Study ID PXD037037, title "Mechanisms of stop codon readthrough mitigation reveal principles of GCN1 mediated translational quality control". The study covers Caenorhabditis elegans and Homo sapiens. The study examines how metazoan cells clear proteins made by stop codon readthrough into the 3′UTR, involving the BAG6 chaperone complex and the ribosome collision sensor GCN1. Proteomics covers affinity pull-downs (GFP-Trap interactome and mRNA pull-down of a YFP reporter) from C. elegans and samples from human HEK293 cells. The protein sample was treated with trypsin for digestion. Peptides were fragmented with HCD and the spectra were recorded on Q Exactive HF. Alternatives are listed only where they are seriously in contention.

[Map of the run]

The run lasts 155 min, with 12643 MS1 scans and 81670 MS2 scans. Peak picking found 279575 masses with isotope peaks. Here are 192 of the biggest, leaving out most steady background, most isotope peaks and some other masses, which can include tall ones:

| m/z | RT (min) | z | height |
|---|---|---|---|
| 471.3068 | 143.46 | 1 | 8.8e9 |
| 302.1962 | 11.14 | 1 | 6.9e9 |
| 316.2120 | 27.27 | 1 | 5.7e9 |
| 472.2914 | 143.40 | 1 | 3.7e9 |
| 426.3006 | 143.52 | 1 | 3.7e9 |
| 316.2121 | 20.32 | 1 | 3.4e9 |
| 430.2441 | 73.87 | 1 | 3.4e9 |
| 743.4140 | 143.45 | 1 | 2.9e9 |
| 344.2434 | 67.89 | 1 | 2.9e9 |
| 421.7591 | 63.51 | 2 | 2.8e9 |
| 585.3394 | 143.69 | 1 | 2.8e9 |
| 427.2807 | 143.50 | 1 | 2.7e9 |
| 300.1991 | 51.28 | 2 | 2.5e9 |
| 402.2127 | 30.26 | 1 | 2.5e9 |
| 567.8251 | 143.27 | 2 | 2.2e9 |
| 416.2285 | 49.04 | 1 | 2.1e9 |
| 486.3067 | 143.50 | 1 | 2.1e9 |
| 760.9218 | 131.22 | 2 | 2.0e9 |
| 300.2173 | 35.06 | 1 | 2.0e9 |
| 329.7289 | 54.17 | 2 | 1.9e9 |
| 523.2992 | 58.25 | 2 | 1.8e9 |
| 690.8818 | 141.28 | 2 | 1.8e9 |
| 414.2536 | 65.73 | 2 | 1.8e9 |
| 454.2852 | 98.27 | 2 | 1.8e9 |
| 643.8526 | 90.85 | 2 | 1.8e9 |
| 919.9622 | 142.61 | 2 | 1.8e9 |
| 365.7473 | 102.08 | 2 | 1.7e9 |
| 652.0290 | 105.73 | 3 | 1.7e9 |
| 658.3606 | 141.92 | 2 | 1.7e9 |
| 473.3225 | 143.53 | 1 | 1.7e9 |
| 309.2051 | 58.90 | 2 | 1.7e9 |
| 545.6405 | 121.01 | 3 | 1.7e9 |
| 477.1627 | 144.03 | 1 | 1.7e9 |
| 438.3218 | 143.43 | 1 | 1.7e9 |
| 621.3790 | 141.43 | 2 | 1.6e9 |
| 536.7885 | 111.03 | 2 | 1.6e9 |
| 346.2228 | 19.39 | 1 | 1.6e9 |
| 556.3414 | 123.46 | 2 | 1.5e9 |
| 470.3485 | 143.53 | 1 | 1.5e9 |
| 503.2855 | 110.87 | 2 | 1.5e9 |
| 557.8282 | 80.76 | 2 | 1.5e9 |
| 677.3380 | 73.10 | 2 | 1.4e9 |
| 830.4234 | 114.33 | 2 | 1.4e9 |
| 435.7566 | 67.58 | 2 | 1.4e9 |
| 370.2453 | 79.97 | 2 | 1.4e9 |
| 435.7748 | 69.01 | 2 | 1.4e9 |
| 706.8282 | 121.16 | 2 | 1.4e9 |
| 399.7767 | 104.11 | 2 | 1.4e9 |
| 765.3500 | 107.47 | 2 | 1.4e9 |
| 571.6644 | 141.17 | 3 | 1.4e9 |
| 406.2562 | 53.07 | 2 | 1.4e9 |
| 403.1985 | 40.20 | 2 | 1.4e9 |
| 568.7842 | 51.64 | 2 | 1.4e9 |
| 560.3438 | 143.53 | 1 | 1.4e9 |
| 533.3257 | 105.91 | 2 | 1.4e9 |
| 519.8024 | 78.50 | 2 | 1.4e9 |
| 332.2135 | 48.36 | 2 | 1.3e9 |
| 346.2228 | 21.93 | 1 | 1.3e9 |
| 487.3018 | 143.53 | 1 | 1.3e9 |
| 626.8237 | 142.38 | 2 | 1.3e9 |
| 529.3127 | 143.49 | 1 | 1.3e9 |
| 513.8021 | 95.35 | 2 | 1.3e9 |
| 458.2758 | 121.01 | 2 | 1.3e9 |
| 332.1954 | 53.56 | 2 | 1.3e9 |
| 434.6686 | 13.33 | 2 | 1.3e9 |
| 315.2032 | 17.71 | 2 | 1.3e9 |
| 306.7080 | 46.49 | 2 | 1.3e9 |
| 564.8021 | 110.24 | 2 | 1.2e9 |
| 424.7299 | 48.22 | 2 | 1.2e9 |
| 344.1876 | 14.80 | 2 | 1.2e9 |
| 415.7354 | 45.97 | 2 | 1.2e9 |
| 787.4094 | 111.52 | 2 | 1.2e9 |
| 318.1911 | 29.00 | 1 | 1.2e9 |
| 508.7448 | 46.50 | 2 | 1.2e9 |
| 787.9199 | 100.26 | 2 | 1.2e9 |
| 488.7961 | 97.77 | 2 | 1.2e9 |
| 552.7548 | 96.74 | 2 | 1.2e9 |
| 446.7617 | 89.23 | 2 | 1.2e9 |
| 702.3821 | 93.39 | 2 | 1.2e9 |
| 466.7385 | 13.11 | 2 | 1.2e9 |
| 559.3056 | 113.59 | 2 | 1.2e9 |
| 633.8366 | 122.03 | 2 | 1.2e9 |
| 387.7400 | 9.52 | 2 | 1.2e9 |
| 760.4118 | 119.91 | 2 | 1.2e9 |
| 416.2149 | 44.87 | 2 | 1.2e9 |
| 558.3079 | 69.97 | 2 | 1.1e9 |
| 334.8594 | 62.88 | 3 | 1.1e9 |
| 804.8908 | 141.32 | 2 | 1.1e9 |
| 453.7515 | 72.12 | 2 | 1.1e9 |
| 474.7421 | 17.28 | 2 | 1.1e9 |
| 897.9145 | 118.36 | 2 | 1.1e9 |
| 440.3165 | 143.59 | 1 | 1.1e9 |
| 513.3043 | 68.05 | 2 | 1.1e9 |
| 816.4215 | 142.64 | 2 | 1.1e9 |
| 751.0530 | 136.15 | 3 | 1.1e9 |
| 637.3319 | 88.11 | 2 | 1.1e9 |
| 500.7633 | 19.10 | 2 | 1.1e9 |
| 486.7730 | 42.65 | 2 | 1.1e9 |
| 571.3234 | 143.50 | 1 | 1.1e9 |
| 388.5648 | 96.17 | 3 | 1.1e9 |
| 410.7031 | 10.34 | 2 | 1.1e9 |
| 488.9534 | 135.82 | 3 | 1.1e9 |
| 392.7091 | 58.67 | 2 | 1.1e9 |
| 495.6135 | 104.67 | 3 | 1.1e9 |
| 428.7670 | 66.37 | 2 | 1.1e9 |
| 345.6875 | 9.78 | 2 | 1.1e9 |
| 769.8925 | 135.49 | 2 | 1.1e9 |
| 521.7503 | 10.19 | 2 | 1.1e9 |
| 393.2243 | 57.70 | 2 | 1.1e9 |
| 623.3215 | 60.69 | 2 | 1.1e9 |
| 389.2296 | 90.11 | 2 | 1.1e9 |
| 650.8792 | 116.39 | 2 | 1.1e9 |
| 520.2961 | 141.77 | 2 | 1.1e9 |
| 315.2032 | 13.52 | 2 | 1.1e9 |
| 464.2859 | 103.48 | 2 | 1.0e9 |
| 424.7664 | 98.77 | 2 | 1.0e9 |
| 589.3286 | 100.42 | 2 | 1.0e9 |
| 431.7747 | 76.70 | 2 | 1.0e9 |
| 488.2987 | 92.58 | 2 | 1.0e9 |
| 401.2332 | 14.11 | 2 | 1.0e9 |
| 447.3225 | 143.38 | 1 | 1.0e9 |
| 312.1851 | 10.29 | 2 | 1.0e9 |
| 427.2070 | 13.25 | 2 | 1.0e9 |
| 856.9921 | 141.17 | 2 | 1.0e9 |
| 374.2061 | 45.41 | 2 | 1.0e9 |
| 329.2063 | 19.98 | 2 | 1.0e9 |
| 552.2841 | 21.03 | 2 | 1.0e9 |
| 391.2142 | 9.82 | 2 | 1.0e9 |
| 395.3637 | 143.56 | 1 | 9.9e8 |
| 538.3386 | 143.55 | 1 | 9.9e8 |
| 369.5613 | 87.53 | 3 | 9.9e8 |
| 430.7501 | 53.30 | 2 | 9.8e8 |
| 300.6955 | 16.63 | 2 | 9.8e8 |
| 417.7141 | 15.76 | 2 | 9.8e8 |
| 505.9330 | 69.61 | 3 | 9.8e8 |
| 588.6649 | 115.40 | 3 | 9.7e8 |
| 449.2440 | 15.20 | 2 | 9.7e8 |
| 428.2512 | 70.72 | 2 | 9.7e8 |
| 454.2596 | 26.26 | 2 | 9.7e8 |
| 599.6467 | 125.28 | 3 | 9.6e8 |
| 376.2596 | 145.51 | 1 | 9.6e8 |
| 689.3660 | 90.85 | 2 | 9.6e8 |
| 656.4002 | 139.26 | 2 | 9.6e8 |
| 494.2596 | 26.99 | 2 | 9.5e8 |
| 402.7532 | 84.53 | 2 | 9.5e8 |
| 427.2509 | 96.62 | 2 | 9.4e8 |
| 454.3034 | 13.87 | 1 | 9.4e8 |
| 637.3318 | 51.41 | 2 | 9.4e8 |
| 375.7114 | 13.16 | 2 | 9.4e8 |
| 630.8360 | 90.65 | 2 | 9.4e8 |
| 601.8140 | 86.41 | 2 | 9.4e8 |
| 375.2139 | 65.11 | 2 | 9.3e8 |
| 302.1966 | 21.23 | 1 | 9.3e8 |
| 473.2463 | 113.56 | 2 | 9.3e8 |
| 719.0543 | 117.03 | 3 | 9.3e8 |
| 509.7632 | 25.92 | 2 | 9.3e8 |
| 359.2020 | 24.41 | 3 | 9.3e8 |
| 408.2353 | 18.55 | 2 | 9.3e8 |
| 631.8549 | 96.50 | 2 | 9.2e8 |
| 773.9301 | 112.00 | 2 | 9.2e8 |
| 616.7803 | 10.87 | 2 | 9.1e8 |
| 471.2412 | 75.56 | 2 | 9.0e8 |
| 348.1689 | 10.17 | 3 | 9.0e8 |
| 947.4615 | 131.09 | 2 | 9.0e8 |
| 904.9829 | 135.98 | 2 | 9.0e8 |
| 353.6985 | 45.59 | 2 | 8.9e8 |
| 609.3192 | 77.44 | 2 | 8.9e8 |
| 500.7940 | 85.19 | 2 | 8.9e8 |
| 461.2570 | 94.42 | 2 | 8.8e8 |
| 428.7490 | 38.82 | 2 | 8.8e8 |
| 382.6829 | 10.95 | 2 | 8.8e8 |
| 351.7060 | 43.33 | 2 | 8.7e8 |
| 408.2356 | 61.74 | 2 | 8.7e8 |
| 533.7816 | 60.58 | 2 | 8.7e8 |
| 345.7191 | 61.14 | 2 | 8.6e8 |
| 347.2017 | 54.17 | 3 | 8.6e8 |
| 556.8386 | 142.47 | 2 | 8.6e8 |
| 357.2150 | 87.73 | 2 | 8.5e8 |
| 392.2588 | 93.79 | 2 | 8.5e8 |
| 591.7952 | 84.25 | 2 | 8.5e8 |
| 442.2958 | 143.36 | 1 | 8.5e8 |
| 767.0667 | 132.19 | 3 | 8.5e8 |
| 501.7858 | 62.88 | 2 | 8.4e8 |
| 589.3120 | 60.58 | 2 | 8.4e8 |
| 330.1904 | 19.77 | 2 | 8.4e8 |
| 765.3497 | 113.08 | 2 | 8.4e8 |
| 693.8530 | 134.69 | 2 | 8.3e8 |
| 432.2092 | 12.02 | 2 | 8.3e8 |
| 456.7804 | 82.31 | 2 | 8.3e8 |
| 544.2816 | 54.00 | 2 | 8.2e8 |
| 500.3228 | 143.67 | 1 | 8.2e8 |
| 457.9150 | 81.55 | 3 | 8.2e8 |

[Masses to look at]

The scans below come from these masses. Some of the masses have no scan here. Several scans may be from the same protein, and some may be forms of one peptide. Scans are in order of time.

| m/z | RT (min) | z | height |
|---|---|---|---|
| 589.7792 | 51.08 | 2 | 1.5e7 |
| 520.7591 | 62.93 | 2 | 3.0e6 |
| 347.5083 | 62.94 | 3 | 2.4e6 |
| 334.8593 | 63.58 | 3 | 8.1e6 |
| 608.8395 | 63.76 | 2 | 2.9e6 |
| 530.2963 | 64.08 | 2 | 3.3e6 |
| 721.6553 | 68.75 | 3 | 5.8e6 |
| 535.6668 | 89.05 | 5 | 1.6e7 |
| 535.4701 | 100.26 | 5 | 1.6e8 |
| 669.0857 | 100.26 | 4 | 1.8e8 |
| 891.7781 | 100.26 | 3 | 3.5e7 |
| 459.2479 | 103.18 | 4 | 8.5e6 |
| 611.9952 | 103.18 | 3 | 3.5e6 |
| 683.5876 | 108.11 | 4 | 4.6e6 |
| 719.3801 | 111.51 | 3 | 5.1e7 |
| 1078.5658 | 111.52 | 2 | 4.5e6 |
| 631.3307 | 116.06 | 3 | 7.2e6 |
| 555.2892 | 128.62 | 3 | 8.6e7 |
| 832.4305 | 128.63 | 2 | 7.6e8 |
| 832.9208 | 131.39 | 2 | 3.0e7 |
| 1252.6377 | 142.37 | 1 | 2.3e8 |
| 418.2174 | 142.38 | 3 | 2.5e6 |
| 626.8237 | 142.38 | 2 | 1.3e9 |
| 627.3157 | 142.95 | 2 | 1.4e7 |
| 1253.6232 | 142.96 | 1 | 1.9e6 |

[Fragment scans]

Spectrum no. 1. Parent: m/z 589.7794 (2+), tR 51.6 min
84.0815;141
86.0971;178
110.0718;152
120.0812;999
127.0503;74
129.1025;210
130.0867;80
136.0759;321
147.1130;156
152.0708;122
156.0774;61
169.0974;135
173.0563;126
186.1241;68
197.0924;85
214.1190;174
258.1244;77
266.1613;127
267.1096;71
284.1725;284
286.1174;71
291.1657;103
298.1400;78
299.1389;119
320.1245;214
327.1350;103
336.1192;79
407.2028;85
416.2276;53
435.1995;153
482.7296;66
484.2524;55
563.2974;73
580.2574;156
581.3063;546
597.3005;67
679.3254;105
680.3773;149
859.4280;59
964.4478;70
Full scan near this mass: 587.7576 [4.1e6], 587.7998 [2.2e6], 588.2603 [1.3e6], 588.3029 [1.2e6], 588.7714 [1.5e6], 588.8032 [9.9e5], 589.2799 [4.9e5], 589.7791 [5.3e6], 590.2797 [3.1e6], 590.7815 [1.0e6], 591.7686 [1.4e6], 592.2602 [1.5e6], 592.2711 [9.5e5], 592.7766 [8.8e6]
Ions assigned: no assignments
Match: none found

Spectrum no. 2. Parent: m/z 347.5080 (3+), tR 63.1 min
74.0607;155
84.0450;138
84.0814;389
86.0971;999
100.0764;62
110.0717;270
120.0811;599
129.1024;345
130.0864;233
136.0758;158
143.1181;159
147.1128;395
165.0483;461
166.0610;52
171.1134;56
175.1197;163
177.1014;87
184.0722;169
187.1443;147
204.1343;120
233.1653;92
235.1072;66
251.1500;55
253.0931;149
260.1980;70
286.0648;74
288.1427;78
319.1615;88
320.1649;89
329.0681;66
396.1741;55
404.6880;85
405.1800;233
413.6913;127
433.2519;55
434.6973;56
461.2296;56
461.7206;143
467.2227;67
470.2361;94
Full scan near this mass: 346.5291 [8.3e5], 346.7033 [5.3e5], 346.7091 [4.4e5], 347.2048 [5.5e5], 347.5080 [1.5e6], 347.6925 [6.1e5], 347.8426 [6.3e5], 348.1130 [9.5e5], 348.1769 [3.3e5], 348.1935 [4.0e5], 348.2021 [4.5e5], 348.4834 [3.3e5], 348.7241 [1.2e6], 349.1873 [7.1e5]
Ions assigned: y1++ (74.06), imm K-NH3 (84.08), imm L/I (86.10), imm H (110.07), y1-H2O (129.10), y1-NH3 (130.09), imm Y (136.08), y1 (147.11), a2 (187.14), int IH (251.15), b4++ (253.09), y6-H2O++ (404.69), y6-NH3++ (405.18), y6++ (413.69), y7-H2O++ (461.23), y7-NH3++ (461.72), y7++ (470.24)
Match: TIHDLLYK with a calcium ion in place of two protons (+37.947 Da); the site is not settled
Certainty: 0.90
Protein: Large ribosomal subunit protein uL30 (rpl-7, O01802)

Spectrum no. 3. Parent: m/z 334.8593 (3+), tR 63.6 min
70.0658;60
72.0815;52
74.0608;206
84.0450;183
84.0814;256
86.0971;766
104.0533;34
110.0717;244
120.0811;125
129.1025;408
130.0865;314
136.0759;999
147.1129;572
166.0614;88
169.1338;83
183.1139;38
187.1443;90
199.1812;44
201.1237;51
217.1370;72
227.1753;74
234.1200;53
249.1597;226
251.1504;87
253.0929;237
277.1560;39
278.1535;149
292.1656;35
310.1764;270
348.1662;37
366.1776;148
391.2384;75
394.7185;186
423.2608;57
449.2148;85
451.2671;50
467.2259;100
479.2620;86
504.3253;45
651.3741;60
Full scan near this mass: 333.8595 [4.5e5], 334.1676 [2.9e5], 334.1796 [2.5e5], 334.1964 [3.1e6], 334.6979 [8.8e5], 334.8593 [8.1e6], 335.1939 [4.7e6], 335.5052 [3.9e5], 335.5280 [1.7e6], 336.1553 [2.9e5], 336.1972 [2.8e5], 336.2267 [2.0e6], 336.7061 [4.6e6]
Relative to scan 2, this peptide measures about 37.95 Da lighter. The peaks in common include scan 2's y1 and y1++. Moved by the same mass, divided by the ion's charge: that scan's b4++ to 234.12, y6++ to 394.72, y7++ to 451.27.
Ions assigned: y1++ (74.06), imm K-NH3 (84.08), imm L/I (86.10), imm H (110.07), y1-H2O (129.10), y1-NH3 (130.09), imm Y (136.08), y1 (147.11), a2 (187.14), int LL-CO (199.18), int LL (227.18), b4++ (234.12), int LY-CO (249.16), int IH (251.15), int HD (253.09), int LY (277.16), y2-H2O (292.17), y2 (310.18), int IHD (366.18), y6++ (394.72), y3 (423.26), b4-H2O (449.21), y7++ (451.27), b4 (467.23), int IHDL (479.26), y5 (651.37)
Match: TIHDLLYK
Certainty: 0.99
Protein: Large ribosomal subunit protein uL30 (rpl-7, O01802)

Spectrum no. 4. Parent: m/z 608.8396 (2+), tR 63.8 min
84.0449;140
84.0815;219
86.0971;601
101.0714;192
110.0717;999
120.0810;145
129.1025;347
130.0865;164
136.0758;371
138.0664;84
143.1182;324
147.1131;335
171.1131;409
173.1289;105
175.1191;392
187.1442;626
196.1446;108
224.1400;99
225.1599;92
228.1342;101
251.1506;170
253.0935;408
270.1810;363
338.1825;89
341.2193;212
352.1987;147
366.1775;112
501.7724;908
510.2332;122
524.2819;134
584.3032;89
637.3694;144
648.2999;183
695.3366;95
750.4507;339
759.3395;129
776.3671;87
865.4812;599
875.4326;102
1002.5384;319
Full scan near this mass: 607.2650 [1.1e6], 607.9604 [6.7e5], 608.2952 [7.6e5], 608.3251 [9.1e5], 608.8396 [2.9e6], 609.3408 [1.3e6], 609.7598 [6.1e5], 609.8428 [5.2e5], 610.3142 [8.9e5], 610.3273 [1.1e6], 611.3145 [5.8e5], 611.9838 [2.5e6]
Relative to scan 3, this peptide measures about 214.11 Da heavier. Moved by the same mass, divided by the ion's charge: that scan's y2 to 524.28 (y3 here), y3 to 637.37 (y4 here), y5 to 865.48 (y6 here), y6++ to 501.77 (y7++ here).
Ions assigned: imm L/I (86.10), imm H (110.07), imm Y (136.08), y1 (175.12), a2 (187.14), int IH (251.15), int HD (253.09), b3 (352.20), int IHD (366.18), y7++ (501.77), y3 (524.28), y4 (637.37), y5 (750.45), y6 (865.48), y7 (1002.54)
Match: TIHDLLYK[+58.0055]R
Certainty: 0.75
Also possible: other 0.25
Protein: Large ribosomal subunit protein uL30 (rpl-7, O01802), if the peptide is right

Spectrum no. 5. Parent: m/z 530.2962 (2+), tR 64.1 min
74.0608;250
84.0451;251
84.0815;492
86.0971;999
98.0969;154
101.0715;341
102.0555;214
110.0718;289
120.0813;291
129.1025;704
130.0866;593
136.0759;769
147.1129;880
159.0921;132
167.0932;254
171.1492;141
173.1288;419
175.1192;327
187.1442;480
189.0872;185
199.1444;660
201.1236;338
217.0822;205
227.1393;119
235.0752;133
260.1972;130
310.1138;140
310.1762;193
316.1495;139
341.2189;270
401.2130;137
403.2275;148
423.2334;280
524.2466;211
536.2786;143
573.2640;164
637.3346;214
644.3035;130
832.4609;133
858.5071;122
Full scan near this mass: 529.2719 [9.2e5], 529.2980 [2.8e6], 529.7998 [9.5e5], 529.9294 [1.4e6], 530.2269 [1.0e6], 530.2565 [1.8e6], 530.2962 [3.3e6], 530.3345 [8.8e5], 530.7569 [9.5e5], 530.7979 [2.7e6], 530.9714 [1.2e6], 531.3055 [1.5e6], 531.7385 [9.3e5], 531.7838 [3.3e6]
Relative to scan 3, the neutral mass is about 57.02 Da heavier. Shared peaks include scan 3's y1 and y2. Moved by the same mass, divided by the ion's charge: scan 3's b4 to 524.25, y6++ to 423.23.
Ions assigned: a1 (74.06), imm K-NH3 (84.08), imm L/I (86.10), imm H (110.07), y1-H2O (129.10), y1-NH3 (130.09), imm Y (136.08), y1 (147.11), a2 (187.14), int H[+57.0215]D (310.11), y2 (310.18), y6++ (423.23), b4 (524.25), b5 (637.33)
Match: TIH[+57.0215]DLLYK
Certainty: 0.70
Also possible: TIHD[+57.0215]LLYK 0.05; other 0.25
Protein: Large ribosomal subunit protein uL30 (rpl-7, O01802), if the peptide is right

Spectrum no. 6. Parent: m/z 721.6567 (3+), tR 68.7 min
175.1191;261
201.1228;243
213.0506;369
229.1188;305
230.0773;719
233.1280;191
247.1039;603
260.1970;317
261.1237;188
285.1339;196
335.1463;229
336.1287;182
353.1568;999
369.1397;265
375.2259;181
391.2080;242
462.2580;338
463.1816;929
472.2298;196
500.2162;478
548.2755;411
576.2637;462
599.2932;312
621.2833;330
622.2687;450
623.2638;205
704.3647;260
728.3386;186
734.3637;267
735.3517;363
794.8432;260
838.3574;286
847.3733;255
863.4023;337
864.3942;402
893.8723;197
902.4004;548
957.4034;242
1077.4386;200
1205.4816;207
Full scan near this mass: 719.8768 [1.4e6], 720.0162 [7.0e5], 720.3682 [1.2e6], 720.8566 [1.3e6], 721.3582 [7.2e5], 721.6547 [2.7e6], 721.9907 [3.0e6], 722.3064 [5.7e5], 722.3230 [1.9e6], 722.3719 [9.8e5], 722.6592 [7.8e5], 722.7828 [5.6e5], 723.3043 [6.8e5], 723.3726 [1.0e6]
Ions assigned: y2-NH3 (230.08), y2 (247.10), b3-H2O (335.15), b3-NH3 (336.13), b3 (353.16), b5 (599.29), b6 (728.34), b15++ (838.36), b16-NH3++ (893.87), b9 (957.40)
Match: TNHFVEGGDFGNREDQINN
Certainty: 0.90
Protein: Large ribosomal subunit protein uL30 (rpl-7, O01802)

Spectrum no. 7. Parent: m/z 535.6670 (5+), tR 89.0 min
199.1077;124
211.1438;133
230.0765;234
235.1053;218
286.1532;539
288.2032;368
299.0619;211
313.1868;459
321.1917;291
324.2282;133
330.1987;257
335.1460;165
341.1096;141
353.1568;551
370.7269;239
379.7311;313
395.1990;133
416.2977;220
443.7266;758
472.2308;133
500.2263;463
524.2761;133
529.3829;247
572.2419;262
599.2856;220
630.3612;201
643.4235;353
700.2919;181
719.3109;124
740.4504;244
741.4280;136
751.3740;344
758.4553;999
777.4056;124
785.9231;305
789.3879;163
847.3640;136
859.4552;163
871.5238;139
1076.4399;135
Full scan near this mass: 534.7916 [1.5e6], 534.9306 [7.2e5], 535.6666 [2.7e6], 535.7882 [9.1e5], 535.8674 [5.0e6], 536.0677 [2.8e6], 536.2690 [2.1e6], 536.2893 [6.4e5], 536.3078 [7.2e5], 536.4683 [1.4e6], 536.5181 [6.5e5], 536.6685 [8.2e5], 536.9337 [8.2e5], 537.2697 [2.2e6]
Relative to scan 6, this peptide measures about 511.35 Da heavier. Shared peaks include scan 6's b3 and b5. Shifted by that mass: scan 6's y2 to 758.46 (y6 here).
Ions assigned: int N[+0.9840]N (230.08), int RE (286.15), b3-H2O (335.15), b3 (353.16), y6++ (379.73), y3 (416.30), a4 (472.23), b4 (500.23), y13+++ (524.28), y4 (529.38), b11-H2O++ (572.24), b5 (599.29), y5 (643.42), y6-NH3 (741.43), y6 (758.46), y13-NH3++ (777.41), y13++ (785.92), y14++ (859.46), y7 (871.52)
Match: TNHFVEGGDFGNREDQIN[+0.9840]NLLRK
Certainty: 0.80
Also possible: TNHFVEGGDFGNREDQINN[+0.9840]LLRK 0.10
Protein: Large ribosomal subunit protein uL30 (rpl-7, O01802)

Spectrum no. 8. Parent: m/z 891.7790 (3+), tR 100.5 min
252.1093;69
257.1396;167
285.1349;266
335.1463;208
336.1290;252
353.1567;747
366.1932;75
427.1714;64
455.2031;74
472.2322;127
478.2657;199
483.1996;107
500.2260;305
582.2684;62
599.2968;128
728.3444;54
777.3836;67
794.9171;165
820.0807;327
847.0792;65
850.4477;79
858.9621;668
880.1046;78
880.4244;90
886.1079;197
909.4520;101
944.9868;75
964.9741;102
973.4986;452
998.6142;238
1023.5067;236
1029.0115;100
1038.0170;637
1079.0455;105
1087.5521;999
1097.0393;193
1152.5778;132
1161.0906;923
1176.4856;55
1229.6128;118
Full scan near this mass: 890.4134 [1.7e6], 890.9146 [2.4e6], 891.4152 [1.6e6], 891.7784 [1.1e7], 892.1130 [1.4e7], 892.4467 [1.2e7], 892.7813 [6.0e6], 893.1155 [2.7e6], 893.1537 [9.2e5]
Relative to scan 6, the neutral mass is about 510.37 Da heavier. Shared peaks include that scan's b3, b5 and b6.
Ions assigned: int NH (252.11), int HF-CO (257.14), int HF (285.13), b3-H2O (335.15), b3-NH3 (336.13), b3 (353.16), a4 (472.23), b4-NH3 (483.20), b4 (500.23), b5-NH3 (582.27), b5 (599.30), b6 (728.34), y21+++ (820.08), y14-NH3++ (850.45), y14++ (858.96), prec-NH3+++ (886.11), y16++ (944.99), y17-NH3++ (964.97), y17++ (973.50), y8 (998.61), y18-H2O++ (1029.01), y18++ (1038.02), y19-NH3++ (1079.05), y19++ (1087.55), y20-NH3++ (1152.58), y20++ (1161.09), y21++ (1229.61)
Match: TNHFVEGGDFGNREDQINNLLRK
Certainty: 0.90
Protein: Large ribosomal subunit protein uL30 (rpl-7, O01802)

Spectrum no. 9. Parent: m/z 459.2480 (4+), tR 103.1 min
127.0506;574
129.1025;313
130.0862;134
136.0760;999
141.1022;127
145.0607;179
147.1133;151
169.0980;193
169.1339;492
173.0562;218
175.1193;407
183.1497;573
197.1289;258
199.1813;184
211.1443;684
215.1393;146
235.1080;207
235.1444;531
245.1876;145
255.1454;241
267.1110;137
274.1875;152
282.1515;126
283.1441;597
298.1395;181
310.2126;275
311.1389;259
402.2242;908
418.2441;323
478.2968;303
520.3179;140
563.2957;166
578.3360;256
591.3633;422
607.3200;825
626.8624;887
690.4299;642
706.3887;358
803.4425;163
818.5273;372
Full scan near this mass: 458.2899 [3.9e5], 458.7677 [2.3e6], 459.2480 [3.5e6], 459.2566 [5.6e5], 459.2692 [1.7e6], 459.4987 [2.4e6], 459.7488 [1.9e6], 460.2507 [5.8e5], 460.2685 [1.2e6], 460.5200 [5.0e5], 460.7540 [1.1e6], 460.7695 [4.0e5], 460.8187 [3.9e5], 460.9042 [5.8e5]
Ions assigned: imm Y (136.08), a2 (145.06), b2 (173.06), y1 (175.12), y2 (274.19), int PAE (298.14), y11+++ (418.24), y8++ (478.30), int PAEHK (563.30), y10++ (578.34), y5 (591.36), y11++ (626.86), y6 (690.43), y7 (818.53)
Match: GDFYVPAEHKVAFVVR
Certainty: 0.99
Protein: Large ribosomal subunit protein uL30 (rpl-7, O01802)

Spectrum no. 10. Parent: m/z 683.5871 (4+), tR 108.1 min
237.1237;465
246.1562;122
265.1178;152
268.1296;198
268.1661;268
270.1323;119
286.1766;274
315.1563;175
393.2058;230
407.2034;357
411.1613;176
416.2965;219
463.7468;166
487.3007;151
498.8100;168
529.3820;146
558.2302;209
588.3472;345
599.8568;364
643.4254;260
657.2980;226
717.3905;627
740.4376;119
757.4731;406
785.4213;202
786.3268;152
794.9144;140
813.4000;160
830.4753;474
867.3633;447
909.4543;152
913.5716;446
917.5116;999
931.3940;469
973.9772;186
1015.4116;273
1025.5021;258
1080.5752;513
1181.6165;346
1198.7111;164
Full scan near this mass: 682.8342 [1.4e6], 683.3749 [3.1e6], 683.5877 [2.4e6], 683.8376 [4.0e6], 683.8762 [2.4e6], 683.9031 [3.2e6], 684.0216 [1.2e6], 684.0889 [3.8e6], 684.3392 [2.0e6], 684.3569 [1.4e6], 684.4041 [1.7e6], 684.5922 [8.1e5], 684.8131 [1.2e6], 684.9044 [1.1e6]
Ions assigned: b4++ (270.13), b6++ (393.21), y13++ (794.91), y16++ (909.45), b16++ (931.39), y17++ (973.98)
Match: K[+58.0055]TNHFVEGGDFGNREDQINNLLR
Certainty: 0.35
Also possible: other 0.65
Protein: Large ribosomal subunit protein uL30 (rpl-7, O01802), if the peptide is right

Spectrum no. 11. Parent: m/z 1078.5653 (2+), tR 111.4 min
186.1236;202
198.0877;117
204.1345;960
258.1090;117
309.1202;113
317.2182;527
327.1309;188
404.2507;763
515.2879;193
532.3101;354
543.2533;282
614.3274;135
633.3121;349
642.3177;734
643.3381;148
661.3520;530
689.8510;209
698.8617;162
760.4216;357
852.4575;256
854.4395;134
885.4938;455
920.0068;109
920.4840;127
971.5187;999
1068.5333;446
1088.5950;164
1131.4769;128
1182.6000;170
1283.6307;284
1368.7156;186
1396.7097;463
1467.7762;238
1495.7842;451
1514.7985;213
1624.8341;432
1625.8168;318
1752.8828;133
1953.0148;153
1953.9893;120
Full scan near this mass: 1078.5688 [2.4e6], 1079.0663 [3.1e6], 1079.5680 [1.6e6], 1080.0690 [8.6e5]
Ions assigned: y2-H2O (186.12), y2 (204.13), int EQ (258.11), y3 (317.22), y4 (404.25), y5-NH3 (515.29), y5 (532.31), b5 (543.25), a6 (614.33), b12-H2O++ (633.31), b6 (642.32), y6-H2O (643.34), y6 (661.35), b13-H2O++ (689.85), b13++ (698.86), y7 (760.42), b8 (852.46), y16++ (885.49), y18++ (971.52), b10 (1068.53), y10 (1088.60), b12 (1283.63), a13 (1368.72), b13 (1396.71), a14 (1467.78), b14 (1495.78), y14 (1514.80), b15 (1624.83), b16 (1752.88), b18 (1953.01)
Match: VDGN[+0.9840]RVPITDNTIVEQSLGK
Certainty: 0.98
Protein: Large ribosomal subunit protein uL30 (rpl-7, O01802)

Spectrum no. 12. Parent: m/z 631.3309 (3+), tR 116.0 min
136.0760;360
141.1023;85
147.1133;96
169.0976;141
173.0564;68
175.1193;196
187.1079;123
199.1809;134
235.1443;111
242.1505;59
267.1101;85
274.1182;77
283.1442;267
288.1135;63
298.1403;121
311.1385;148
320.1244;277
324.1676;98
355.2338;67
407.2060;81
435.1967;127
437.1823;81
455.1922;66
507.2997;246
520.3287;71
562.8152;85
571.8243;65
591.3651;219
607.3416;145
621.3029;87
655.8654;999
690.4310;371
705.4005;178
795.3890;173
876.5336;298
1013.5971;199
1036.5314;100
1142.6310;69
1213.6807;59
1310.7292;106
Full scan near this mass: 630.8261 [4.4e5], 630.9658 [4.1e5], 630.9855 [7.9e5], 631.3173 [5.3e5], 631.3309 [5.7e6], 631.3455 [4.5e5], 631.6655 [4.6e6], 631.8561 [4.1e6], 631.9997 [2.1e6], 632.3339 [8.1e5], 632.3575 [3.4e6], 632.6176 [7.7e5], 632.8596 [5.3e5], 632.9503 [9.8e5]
Compared with scan 9, the neutral mass is about 58.01 Da heavier. Recurring here: scan 9's b2, y1, y5 and y6. Shifted by that mass, divided by the ion's charge: scan 9's y7 to 876.53, y8++ to 507.30, y10++ to 607.34, y11++ to 655.87.
Ions assigned: imm Y (136.08), int PA-CO (141.10), int PA (169.10), b2 (173.06), y1 (175.12), int EH (267.11), int FY-CO (283.14), int PAE (298.14), int FY (311.14), b3 (320.12), int HK[+58.0055] (324.17), y8++ (507.30), y4 (520.33), y9-H2O++ (562.82), y9++ (571.82), y5 (591.37), y10++ (607.34), int PAEHK[+58.0055] (621.30), y11++ (655.87), y6 (690.43), y12++ (705.40), y7 (876.53), y8 (1013.60), y9 (1142.63), y10 (1213.68), y11 (1310.73)
Match: GDFYVPAEHK[+58.0055]VAFVVR
Certainty: 0.75
Also possible: other 0.25
Protein: Large ribosomal subunit protein uL30 (rpl-7, O01802), if the peptide is right

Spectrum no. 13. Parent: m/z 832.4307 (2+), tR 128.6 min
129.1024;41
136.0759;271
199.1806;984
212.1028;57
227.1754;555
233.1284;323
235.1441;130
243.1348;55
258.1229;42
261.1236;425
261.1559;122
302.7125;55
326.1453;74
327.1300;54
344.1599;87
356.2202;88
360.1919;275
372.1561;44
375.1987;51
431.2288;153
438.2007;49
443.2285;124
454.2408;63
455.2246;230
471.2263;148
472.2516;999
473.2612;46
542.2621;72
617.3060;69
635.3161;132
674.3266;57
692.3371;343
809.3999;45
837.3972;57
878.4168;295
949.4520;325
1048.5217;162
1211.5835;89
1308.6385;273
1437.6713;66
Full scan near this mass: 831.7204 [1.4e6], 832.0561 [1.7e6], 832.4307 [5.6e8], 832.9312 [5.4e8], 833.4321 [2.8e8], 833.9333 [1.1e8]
Ions assigned: y1-H2O (129.10), imm Y (136.08), a2 (199.18), int PN (212.10), b2 (227.18), int PY-CO (233.13), int IE (243.13), int AW (258.12), int PY (261.12), y2 (261.16), int PNN (326.15), b3 (356.22), int PYV (360.19), y3 (375.20), int PYVA (431.23), y4-H2O (454.24), y4-NH3 (455.22), y4 (472.25), int PYVAW (617.31), y5 (635.32), int PYVAWG (674.33), y6 (692.34), y7 (878.42), y8 (949.45), y9 (1048.52), y10 (1211.58), y11 (1308.64), y12 (1437.67)
Match: IIEPYVAWGYPNNK
Certainty: 0.99
Protein: Large ribosomal subunit protein uL30 (rpl-7, O01802)

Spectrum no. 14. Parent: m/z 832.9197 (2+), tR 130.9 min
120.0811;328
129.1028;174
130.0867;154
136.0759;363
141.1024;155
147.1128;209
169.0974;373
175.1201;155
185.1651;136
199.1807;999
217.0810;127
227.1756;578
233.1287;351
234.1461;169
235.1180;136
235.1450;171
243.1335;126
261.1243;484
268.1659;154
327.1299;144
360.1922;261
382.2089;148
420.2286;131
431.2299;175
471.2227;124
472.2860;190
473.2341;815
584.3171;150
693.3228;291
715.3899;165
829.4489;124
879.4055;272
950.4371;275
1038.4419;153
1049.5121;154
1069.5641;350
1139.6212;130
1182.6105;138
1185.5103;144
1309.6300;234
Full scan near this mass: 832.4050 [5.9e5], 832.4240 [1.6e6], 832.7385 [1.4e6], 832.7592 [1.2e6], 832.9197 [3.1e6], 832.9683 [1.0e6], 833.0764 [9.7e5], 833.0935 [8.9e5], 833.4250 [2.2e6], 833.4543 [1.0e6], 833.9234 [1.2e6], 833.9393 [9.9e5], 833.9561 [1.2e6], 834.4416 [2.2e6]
Compared with scan 13, this peptide measures about 0.98 Da heavier. Recurring here: that scan's b2. Shifted by that mass: scan 13's y4 to 473.23, y6 to 693.32, y7 to 879.41, y8 to 950.44, y9 to 1049.51.
Ions assigned: y1-H2O (129.10), y1-NH3 (130.09), imm Y (136.08), y1 (147.11), a2 (199.18), b2 (227.18), int PY-CO (233.13), int IE (243.13), int PY (261.12), int PNN[+0.9840] (327.13), int PYV (360.19), int PYVA (431.23), y4 (473.23), y6 (693.32), b6 (715.39), y7 (879.41), y8 (950.44), y9 (1049.51), y11 (1309.63)
Match: IIEPYVAWGYPNN[+0.9840]K
Certainty: 0.80
Also possible: IIEPYVAWGYPN[+0.9840]NK 0.15
Protein: Large ribosomal subunit protein uL30 (rpl-7, O01802)

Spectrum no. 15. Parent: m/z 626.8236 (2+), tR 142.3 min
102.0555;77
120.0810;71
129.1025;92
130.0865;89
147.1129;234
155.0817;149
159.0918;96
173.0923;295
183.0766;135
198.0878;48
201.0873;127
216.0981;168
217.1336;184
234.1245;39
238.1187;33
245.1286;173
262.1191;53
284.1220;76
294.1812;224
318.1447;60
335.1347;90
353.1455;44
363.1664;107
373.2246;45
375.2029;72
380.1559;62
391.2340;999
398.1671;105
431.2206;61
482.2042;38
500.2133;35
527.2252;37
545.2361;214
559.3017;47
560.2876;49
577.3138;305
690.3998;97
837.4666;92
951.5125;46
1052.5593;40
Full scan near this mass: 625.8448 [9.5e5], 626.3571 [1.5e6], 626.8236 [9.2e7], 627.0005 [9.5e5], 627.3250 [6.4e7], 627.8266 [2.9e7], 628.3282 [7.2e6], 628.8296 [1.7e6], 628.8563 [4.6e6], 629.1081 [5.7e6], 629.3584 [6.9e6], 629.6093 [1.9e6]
Ions assigned: a1 (102.06), imm F (120.08), y1-H2O (129.10), y1-NH3 (130.09), y1 (147.11), imm W (159.09), a2 (173.09), b2-H2O (183.08), int TN-H2O (198.09), b2 (201.09), int TN (216.10), int PF-CO (217.13), int NF-CO (234.12), int PF (245.13), int NF (262.12), b3-H2O (284.12), y2 (294.18), int TNF (363.17), y3-H2O (373.22), int NFL (375.20), y3 (391.23), b4-H2O (398.17), b5-H2O (545.24), y4-H2O (559.30), y4-NH3 (560.29), y4 (577.31), y5 (690.40), y6 (837.47), y7 (951.51), y8 (1052.56)
Match: EATNFLWPFK
Certainty: 0.99
Protein: Large ribosomal subunit protein uL30 (rpl-7, O01802)

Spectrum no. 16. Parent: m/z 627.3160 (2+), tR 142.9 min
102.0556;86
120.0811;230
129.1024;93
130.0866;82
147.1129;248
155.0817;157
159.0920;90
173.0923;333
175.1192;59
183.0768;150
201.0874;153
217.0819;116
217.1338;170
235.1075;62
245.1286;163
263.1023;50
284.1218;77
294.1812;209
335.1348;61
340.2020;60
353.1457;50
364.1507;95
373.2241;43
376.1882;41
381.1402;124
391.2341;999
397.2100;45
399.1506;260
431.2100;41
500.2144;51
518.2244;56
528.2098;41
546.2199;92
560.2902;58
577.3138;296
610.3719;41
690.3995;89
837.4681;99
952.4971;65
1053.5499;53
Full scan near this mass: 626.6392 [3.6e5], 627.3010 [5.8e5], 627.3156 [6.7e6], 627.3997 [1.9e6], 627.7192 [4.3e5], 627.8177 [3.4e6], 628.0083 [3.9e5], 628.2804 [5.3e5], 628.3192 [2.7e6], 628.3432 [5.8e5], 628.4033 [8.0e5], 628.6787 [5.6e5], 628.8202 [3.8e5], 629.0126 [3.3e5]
Relative to scan 15, this peptide measures about 0.98 Da heavier. Recurring here: scan 15's b2, y1, y2, y3, y4, y5 and y6. Moved by the same mass: that scan's y7 to 952.50, y8 to 1053.55.
Ions assigned: a1 (102.06), imm F (120.08), y1-H2O (129.10), y1-NH3 (130.09), y1 (147.11), imm W (159.09), a2 (173.09), b2-H2O (183.08), b2 (201.09), int TN[+0.9840] (217.08), int PF-CO (217.13), int N[+0.9840]F-CO (235.11), int PF (245.13), int N[+0.9840]F (263.10), b3-H2O (284.12), y2 (294.18), int TN[+0.9840]F (364.15), y3-H2O (373.22), int N[+0.9840]FL (376.19), y3 (391.23), b4-H2O (399.15), int WPF (431.21), b5-H2O (546.22), y4-NH3 (560.29), y4 (577.31), y5 (690.40), y6 (837.47), y7 (952.50), y8 (1053.55)
Match: EATN[+0.9840]FLWPFK
Certainty: 0.99
Protein: Large ribosomal subunit protein uL30 (rpl-7, O01802)

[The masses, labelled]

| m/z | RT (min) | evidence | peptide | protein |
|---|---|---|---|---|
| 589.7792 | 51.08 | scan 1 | unknown | - |
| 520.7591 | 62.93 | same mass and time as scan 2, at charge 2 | TIHDLLYK + a calcium ion in place of two protons (+37.947 Da) (site open) | rpl-7 |
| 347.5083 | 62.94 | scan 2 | TIHDLLYK plus a calcium ion in place of two protons (+37.947 Da), site not determined | rpl-7 |
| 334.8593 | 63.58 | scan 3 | TIHDLLYK | rpl-7 |
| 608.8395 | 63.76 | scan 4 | TIHDLLYK[+58.0055]R (uncertain) | rpl-7, if the peptide is right |
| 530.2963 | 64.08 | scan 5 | TIH[+57.0215]DLLYK (uncertain) | rpl-7, if the peptide is right |
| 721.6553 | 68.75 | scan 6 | TNHFVEGGDFGNREDQINN | rpl-7 |
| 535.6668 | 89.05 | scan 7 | TNHFVEGGDFGNREDQIN[+0.9840]NLLRK (site uncertain) | rpl-7 |
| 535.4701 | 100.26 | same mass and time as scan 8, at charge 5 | TNHFVEGGDFGNREDQINNLLRK | rpl-7 |
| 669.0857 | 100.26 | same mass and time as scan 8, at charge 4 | TNHFVEGGDFGNREDQINNLLRK | rpl-7 |
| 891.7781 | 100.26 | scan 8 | TNHFVEGGDFGNREDQINNLLRK | rpl-7 |
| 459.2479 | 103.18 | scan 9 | GDFYVPAEHKVAFVVR | rpl-7 |
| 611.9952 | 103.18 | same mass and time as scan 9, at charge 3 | GDFYVPAEHKVAFVVR | rpl-7 |
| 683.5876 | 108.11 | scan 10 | K[+58.0055]TNHFVEGGDFGNREDQINNLLR (only a guess) | rpl-7, if the peptide is right |
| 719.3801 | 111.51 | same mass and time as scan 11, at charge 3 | VDGN[+0.9840]RVPITDNTIVEQSLGK | rpl-7 |
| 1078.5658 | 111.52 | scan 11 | VDGN[+0.9840]RVPITDNTIVEQSLGK | rpl-7 |
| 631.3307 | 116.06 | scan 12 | GDFYVPAEHK[+58.0055]VAFVVR (uncertain) | rpl-7, if the peptide is right |
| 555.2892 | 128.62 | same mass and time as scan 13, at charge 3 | IIEPYVAWGYPNNK | rpl-7 |
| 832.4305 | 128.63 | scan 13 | IIEPYVAWGYPNNK | rpl-7 |
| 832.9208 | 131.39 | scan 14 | IIEPYVAWGYPNN[+0.9840]K (site uncertain) | rpl-7 |
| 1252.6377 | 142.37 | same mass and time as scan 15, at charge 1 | EATNFLWPFK | rpl-7 |
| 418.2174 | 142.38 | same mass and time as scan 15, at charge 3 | EATNFLWPFK | rpl-7 |
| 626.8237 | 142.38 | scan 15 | EATNFLWPFK | rpl-7 |
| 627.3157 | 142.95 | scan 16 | EATN[+0.9840]FLWPFK | rpl-7 |
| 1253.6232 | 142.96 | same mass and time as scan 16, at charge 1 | EATN[+0.9840]FLWPFK | rpl-7 |

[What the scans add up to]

- Scans 2, 3, 6, 7, 8, 9, 11, 13, 14, 15 and 16: 7 peptides of Large ribosomal subunit protein uL30 (rpl-7, O01802). These scans cover residues 75-90, 131-152, 158-177, 199-208 and 220-242 of its 244 residues. Scans 4, 5, 10 and 12 may belong here too.